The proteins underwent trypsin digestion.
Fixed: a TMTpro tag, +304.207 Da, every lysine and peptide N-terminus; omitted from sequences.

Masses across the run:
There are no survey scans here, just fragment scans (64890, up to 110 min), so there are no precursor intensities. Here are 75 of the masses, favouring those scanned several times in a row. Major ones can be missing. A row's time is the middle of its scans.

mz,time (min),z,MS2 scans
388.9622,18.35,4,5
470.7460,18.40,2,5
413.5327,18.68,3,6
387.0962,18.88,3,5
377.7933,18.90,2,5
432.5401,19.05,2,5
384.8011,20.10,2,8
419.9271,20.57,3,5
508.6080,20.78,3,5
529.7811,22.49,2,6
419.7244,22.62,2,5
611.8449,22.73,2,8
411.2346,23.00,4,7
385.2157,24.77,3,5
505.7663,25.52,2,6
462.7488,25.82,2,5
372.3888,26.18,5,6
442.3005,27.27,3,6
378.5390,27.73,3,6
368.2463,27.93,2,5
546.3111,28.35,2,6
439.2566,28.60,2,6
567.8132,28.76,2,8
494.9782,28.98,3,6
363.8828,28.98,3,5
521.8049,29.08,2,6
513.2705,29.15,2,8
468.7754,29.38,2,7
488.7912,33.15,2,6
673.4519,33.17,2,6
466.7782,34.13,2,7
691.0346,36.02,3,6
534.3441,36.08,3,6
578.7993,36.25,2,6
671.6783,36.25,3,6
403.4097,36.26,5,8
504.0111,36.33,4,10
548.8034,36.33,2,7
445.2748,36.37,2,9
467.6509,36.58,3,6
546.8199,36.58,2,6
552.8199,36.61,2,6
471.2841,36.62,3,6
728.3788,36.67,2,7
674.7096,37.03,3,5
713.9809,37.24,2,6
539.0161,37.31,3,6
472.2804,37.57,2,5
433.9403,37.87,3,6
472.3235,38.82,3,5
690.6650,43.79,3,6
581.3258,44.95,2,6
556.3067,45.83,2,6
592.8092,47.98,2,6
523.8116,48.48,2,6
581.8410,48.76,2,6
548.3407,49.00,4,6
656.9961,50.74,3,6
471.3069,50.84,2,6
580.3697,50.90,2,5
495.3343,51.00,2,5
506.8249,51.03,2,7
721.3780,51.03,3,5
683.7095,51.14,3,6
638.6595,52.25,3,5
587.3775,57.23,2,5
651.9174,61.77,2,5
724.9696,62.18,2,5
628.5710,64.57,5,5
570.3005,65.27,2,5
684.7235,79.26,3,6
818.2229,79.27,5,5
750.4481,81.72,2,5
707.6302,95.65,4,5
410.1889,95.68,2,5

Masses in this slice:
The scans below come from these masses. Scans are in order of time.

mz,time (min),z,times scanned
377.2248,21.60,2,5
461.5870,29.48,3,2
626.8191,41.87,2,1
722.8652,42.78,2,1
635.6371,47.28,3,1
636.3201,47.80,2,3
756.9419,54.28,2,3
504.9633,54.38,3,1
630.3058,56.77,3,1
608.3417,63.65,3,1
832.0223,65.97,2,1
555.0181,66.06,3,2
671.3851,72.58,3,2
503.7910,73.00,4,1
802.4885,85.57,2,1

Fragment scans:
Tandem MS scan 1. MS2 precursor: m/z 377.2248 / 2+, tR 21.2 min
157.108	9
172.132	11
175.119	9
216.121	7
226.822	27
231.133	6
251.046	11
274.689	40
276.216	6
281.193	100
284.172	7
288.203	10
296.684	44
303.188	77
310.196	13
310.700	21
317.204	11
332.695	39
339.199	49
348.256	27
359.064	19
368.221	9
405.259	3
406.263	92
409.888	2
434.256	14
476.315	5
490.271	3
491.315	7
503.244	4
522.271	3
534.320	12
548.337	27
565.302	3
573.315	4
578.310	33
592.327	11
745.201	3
Peak labels: no assignments
Interpretation: not identified

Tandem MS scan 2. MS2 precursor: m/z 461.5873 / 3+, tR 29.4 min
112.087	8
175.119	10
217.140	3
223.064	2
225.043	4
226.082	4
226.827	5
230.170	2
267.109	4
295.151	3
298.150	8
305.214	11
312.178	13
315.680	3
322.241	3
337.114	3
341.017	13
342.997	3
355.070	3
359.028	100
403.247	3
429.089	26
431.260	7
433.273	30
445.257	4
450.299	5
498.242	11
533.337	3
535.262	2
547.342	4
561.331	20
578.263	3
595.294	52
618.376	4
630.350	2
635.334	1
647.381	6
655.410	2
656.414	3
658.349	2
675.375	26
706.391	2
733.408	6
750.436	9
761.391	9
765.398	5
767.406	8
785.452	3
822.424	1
Peak labels: 175.119 is y1, 312.178 is y2, 498.242 is y4, 595.294 is y5, 298.150 is y5 2+, 822.424 is y7, 433.273 is b1, 561.331 is b2, 675.375 is b3, 295.151 is y2-NH3, 578.263 is y5-NH3, 658.349 is b3-NH3, 533.337 is a2, 647.381 is a3, 267.109 is int EH, 112.087 is Imm-R-NH3, 305.214 is cleaved tag
Interpretation: QQNLPGEHR
Posterior probability: 0.99

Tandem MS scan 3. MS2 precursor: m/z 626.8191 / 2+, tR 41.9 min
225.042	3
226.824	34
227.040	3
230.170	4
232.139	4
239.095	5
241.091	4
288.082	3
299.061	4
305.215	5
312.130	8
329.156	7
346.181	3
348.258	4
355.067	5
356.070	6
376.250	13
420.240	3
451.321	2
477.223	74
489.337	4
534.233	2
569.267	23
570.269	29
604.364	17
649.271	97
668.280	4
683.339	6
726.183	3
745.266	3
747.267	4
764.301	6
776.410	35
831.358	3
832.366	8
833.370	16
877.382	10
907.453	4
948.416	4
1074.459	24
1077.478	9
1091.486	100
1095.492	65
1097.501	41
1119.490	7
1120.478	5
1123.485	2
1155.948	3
Peak labels: 232.139 is y2, 346.181 is y3, 477.223 is y4, 649.271 is y6, 764.301 is y7, 877.382 is y8, 376.250 is b1, 489.337 is b2, 604.364 is b3, 776.410 is b5, 907.453 is b6, 329.156 is y3-NH3, 747.267 is y7-NH3, 348.258 is a1, 288.082 is int DGD, 305.215 is cleaved tag
Interpretation: ALDGDMNGR
Posterior probability: 0.99

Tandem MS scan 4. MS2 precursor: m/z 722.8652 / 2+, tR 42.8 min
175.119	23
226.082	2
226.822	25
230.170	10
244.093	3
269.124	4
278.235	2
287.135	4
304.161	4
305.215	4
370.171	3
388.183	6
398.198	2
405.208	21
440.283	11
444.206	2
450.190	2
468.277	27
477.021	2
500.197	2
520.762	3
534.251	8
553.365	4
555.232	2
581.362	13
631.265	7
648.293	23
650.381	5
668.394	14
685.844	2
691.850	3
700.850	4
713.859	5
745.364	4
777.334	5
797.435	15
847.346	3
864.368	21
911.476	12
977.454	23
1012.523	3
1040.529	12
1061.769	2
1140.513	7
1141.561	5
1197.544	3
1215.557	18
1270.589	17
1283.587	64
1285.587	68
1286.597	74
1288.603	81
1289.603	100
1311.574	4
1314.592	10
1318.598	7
Peak labels: 175.119 is y1, 304.161 is y2, 405.208 is y3, 534.251 is y4, 648.293 is y5, 777.334 is y6, 864.368 is y7, 977.454 is y8, 468.277 is b1, 581.362 is b2, 668.394 is b3, 797.435 is b4, 911.476 is b5, 1040.529 is b6, 1141.561 is b7, 287.135 is y2-NH3, 388.183 is y3-NH3, 631.265 is y5-NH3, 847.346 is y7-NH3, 650.381 is b3-H2O, 440.283 is a1, 553.365 is a2, 1012.523 is a6, 713.859 is parent-H2O 2+, 444.206 is int LSEN, 305.215 is cleaved tag
Interpretation: YLSENETER
Posterior probability: 0.99

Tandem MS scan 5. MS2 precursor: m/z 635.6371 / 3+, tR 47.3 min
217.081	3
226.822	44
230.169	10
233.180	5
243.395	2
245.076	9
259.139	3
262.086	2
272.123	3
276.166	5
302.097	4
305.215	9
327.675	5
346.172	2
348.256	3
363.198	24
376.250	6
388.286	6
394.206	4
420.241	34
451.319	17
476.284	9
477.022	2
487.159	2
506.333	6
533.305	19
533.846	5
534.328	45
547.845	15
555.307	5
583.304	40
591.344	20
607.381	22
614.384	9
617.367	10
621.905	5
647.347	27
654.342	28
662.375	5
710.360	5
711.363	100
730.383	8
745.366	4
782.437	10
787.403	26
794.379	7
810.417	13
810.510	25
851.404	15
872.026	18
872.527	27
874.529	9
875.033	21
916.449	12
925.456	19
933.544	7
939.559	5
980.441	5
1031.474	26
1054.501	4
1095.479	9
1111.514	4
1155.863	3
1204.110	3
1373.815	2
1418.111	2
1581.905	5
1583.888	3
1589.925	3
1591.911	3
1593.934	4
Peak labels: 276.166 is y2, 363.198 is y3, 476.284 is y4, 533.305 is y5, 647.347 is y6, 794.379 is y7, 851.404 is y8, 980.441 is y9, 1095.479 is y10, 420.241 is b1, 583.304 is b2, 654.342 is b3, 711.363 is b4, 925.456 is b6, 1054.501 is b7, 1111.514 is b8, 259.139 is y2-NH3, 346.172 is y3-NH3, 730.383 is y7-CH4SO, 787.403 is y8-CH4SO, 916.449 is y9-CH4SO, 1031.474 is y10-CH4SO, 555.307 is a2, 217.081 is int DE-CO, 245.076 is int DE, 262.086 is int M[Oxidation]N, 272.123 is int GVD, 302.097 is int DEG, 305.215 is cleaved tag
Interpretation: DYAGVDEGM[Oxidation]NGLSTR
Posterior probability: 0.99

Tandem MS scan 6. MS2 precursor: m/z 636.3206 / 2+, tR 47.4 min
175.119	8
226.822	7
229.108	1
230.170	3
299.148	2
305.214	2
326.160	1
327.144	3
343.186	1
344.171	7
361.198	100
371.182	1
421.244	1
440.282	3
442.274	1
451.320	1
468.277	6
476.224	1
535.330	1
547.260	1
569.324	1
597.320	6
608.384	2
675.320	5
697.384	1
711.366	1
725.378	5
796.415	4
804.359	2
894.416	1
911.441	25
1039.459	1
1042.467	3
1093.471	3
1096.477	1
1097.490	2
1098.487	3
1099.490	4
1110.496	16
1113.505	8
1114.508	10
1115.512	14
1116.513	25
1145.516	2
Peak labels: 175.119 is y1, 361.198 is y2, 476.224 is y3, 547.260 is y4, 675.320 is y5, 804.359 is y6, 468.277 is b1, 597.320 is b2, 725.378 is b3, 796.415 is b4, 911.441 is b5, 343.186 is y2-H2O, 344.171 is y2-NH3, 894.416 is b5-NH3, 440.282 is a1, 569.324 is a2, 697.384 is a3, 305.214 is cleaved tag
Interpretation: YEQADWR
Posterior probability: 0.99

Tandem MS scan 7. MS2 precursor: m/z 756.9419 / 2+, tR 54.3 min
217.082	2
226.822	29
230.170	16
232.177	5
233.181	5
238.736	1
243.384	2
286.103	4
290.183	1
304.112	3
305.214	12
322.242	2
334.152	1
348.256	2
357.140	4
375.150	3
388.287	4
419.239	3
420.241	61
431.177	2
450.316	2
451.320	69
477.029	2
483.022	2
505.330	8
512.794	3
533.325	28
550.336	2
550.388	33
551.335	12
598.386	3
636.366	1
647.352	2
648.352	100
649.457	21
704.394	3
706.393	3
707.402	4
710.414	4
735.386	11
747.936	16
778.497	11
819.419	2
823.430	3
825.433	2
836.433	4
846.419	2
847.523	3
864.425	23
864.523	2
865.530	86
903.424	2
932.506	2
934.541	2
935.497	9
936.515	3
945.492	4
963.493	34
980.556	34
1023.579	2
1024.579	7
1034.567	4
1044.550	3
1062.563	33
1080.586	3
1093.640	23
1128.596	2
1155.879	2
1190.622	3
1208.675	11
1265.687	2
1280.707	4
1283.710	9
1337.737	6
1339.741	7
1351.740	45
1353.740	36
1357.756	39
Peak labels: 451.320 is y1, 550.388 is y2, 649.457 is y3, 778.497 is y4, 865.530 is y5, 980.556 is y6, 1093.640 is y7, 420.241 is b1, 533.325 is b2, 648.352 is b3, 735.386 is b4, 864.425 is b5, 963.493 is b6, 1062.563 is b7, 847.523 is y5-H2O, 846.419 is b5-H2O, 945.492 is b6-H2O, 1044.550 is b7-H2O, 505.330 is a2, 836.433 is a5, 935.497 is a6, 1034.567 is a7, 747.936 is parent-H2O 2+, 217.082 is int SE, 431.177 is int N[Deamidated]SEV, 305.214 is cleaved tag
Interpretation: DLN[Deamidated]SEVVK
Posterior probability: 0.99

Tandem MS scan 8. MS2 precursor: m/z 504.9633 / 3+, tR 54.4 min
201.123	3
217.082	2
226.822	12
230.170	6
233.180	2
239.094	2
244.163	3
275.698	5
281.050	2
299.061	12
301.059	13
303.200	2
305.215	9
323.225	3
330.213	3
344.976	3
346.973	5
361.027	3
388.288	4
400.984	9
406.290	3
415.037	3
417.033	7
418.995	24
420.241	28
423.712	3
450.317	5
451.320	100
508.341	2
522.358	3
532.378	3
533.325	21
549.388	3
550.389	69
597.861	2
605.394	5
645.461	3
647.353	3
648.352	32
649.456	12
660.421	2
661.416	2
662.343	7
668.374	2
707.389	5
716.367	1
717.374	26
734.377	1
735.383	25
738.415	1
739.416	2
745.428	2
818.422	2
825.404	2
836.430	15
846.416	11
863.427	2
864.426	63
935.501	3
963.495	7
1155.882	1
The same neutral mass as scan 7, at another charge and at about the same time. Recurring here: scan 7's b2, b3, b4, b5, b6, y1, y2 and y3.
Peak labels: 451.320 is y1, 550.389 is y2, 275.698 is y2 2+, 649.456 is y3, 420.241 is b1, 533.325 is b2, 648.352 is b3, 735.383 is b4, 864.426 is b5, 963.495 is b6, 532.378 is y2-H2O, 717.374 is b4-H2O, 846.416 is b5-H2O, 707.389 is a4, 836.430 is a5, 935.501 is a6, 217.082 is int SE, 305.215 is cleaved tag
Interpretation: DLN[Deamidated]SEVVK
Posterior probability: 0.99

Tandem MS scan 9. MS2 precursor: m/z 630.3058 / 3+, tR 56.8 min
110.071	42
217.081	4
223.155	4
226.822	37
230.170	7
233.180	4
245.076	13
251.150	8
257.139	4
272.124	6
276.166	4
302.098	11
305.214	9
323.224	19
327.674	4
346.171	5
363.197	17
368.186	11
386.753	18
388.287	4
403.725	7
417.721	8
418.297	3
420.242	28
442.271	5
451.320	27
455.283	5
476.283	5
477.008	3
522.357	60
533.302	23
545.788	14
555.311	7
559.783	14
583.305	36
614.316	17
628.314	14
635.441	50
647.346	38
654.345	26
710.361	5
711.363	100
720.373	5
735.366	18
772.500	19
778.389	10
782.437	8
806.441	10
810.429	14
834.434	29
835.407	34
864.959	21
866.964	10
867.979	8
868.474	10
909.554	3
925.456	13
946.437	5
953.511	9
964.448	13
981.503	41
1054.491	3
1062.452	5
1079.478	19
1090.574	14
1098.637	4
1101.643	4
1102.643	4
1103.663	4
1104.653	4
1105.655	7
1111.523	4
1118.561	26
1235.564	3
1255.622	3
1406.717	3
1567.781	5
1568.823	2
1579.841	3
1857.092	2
Against scan 5, this peptide measures about 15.99 Da lighter. Recurring here: scan 5's b6, b7, b8, y2, y3, y4, y5 and y6. Moved by the same mass: that scan's y7 to 778.389, y8 to 835.407, y9 to 964.448, y10 to 1079.478.
Peak labels: 276.166 is y2, 363.197 is y3, 476.283 is y4, 533.302 is y5, 647.346 is y6, 778.389 is y7, 835.407 is y8, 964.448 is y9, 1079.478 is y10, 1235.564 is y12, 420.242 is b1, 583.305 is b2, 654.345 is b3, 711.363 is b4, 810.429 is b5, 925.456 is b6, 1054.491 is b7, 1111.523 is b8, 346.171 is y3-NH3, 946.437 is y9-H2O, 1062.452 is y10-NH3, 555.311 is a2, 782.437 is a5, 272.124 is int GVD, 302.098 is int DEG, 305.214 is cleaved tag
Interpretation: DYAGVDEGMNGLSTR
Posterior probability: 0.99

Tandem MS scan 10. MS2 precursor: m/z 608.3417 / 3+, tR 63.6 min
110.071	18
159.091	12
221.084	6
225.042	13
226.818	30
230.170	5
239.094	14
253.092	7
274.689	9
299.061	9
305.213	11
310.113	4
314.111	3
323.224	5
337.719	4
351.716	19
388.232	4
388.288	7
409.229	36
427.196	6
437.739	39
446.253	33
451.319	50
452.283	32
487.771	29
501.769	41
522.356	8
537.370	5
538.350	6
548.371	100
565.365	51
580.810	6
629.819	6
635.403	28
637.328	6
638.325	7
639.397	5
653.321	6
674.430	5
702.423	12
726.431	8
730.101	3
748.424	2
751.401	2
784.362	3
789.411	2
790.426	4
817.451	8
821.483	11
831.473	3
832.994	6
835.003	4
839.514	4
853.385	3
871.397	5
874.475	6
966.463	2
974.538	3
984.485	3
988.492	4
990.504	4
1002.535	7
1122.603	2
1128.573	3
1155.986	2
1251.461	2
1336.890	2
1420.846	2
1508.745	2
Peak labels: 451.319 is y1, 548.371 is y2, 274.689 is y2 2+, 635.403 is y3, 821.483 is y4, 452.283 is b1, 565.365 is b2, 702.423 is b3, 351.716 is b3 2+, 817.451 is b4, 409.229 is b4 2+, 874.475 is b5, 437.739 is b5 2+, 1002.535 is b6, 501.769 is b6 2+, 638.325 is b8 2+, 537.370 is a2, 674.430 is a3, 974.538 is a6, 253.092 is int HD, 310.113 is int HDG, 110.071 is Imm-H, 159.091 is Imm-W, 305.213 is cleaved tag
Interpretation: FLHDGQWSPK
Posterior probability: 0.99

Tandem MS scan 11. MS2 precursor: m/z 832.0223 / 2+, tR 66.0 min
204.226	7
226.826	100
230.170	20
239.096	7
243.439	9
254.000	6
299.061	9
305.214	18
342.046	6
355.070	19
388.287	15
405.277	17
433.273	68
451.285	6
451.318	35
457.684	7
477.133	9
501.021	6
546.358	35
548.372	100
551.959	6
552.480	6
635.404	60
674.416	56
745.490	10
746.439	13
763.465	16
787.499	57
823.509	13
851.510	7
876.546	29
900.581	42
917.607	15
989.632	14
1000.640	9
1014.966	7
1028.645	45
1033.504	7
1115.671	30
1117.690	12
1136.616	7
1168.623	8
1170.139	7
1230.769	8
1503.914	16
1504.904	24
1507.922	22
Peak labels: 451.318 is y1, 548.372 is y2, 635.404 is y3, 763.465 is y4, 876.546 is y5, 989.632 is y6, 1117.690 is y7, 1230.769 is y8, 433.273 is b1, 546.358 is b2, 674.416 is b3, 787.499 is b4, 900.581 is b5, 1028.645 is b6, 1115.671 is b7, 746.439 is y4-NH3, 405.277 is a1, 1000.640 is a6, 823.509 is parent-NH3 2+, 305.214 is cleaved tag
Interpretation: QIQILQSPK
Posterior probability: 0.99

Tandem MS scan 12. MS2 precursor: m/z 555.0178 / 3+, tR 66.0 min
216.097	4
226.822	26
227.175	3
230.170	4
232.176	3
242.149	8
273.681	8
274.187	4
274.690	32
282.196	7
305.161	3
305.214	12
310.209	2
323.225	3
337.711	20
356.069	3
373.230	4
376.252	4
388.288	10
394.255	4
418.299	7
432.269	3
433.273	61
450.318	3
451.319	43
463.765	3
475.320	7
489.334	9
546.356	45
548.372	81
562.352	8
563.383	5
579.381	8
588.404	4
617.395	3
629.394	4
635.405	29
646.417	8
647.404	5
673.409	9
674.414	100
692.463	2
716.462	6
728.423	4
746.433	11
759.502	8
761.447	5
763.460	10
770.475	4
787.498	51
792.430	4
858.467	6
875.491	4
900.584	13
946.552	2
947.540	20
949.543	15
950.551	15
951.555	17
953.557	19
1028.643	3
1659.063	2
Same neutral mass as scan 11, at another charge and at about the same time. Shared peaks include scan 11's b3, b4, b5, b6, y1, y2, y3 and y4.
Peak labels: 451.319 is y1, 548.372 is y2, 274.690 is y2 2+, 635.405 is y3, 763.460 is y4, 433.273 is b1, 546.356 is b2, 674.414 is b3, 787.498 is b4, 900.584 is b5, 1028.643 is b6, 617.395 is y3-H2O, 746.433 is y4-NH3, 373.230 is y4-H2O 2+, 770.475 is b4-NH3, 646.417 is a3, 759.502 is a4, 216.097 is int QS, 227.175 is int IL, 242.149 is int IQ, 305.214 is cleaved tag
Interpretation: QIQILQSPK
Posterior probability: 0.99

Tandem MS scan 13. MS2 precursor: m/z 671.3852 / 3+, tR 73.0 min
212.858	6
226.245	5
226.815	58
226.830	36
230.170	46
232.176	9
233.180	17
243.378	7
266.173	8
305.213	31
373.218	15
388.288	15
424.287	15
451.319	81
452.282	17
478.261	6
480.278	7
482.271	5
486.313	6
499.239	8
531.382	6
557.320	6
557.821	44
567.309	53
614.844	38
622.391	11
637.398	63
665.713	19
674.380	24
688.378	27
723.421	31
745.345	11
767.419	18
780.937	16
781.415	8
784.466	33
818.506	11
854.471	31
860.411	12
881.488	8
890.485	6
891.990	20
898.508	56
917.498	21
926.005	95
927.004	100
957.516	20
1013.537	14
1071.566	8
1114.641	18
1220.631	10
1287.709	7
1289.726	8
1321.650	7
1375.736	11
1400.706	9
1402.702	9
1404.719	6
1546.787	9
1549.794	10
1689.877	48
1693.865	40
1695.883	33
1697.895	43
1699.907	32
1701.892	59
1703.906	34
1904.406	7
Peak labels: 451.319 is y1, 637.398 is y2, 784.466 is y3, 898.508 is y4, 1013.537 is y5, 723.421 is y6 2+, 780.937 is y7 2+, 452.282 is b1, 567.309 is b2, 1114.641 is b4, 557.821 is b4 2+, 614.844 is b5 2+, 1375.736 is b6, 688.378 is b6 2+, 781.415 is b7 2+, 881.488 is y4-NH3, 424.287 is a1, 665.713 is parent-NH3 3+, 305.213 is cleaved tag
Interpretation: FDKDNFWK
Posterior probability: 0.99

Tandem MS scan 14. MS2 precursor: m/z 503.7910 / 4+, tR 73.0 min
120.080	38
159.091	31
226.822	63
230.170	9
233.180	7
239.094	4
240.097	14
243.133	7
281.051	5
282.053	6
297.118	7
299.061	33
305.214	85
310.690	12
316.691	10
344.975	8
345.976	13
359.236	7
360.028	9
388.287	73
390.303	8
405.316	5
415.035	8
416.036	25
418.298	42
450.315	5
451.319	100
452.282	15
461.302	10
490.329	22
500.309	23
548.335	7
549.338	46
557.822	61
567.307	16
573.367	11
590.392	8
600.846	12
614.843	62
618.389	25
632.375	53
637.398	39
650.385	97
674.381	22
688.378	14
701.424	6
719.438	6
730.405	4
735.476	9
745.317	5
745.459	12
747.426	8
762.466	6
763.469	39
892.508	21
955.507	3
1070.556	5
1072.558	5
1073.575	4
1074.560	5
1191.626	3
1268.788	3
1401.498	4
Same neutral mass as scan 13, in a different charge state and at about the same time. The peaks in common include scan 13's b1, b2, b4 2+, b5 2+, b6 2+, y1 and y2.
Peak labels: 451.319 is y1, 637.398 is y2, 452.282 is b1, 567.307 is b2, 500.309 is b3 2+, 557.822 is b4 2+, 614.843 is b5 2+, 688.378 is b6 2+, 310.690 is y2-NH3 2+, 120.080 is Imm-F, 159.091 is Imm-W, 305.214 is cleaved tag
Interpretation: FDKDNFWK
Posterior probability: 0.99

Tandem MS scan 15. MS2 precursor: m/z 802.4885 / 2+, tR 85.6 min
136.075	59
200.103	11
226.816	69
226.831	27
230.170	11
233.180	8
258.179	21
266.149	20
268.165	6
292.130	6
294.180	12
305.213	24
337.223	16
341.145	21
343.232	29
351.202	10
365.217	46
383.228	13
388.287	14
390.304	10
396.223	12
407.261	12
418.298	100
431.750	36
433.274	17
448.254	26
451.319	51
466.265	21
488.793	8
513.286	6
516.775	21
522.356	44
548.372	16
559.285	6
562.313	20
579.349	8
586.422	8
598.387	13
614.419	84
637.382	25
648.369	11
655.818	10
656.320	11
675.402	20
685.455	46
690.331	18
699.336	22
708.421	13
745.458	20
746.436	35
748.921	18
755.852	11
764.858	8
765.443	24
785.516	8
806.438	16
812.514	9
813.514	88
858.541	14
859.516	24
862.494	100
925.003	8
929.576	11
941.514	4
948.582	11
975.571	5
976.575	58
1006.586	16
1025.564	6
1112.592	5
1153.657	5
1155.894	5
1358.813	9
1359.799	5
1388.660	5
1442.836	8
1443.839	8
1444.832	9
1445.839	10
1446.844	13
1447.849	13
Peak labels: 451.319 is y1, 598.387 is y2, 745.458 is y3, 858.541 is y4, 929.576 is y5, 433.274 is b1, 562.313 is b2, 675.402 is b3, 746.436 is b4, 859.516 is b5, 1006.586 is b6, 1153.657 is b7, 305.213 is cleaved tag
Interpretation: QEIAIFFK
Posterior probability: 0.90
Likely also present: LPVAQYPTIAPPAVTISASYPGADAK, charge 4, m/z 802.45; its peaks: 522.356 is y2, 614.419 is b3, 637.382 is y3, 685.455 is b4, 708.421 is y4, 765.443 is y5, 813.514 is b5, 862.494 is y6, 976.575 is b6, 1025.564 is y7, 1112.592 is y8

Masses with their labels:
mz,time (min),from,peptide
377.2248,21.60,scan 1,unassigned
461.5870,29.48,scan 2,QQNLPGEHR
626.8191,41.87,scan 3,ALDGDMNGR
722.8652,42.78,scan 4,YLSENETER
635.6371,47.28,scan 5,DYAGVDEGM[Oxidation]NGLSTR
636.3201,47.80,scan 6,YEQADWR
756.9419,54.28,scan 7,DLN[Deamidated]SEVVK
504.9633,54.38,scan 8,DLN[Deamidated]SEVVK
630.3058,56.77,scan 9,DYAGVDEGMNGLSTR
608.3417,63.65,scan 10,FLHDGQWSPK
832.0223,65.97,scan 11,QIQILQSPK
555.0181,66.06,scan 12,QIQILQSPK
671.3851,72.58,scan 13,FDKDNFWK
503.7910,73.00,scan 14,FDKDNFWK
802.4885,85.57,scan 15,QEIAIFFK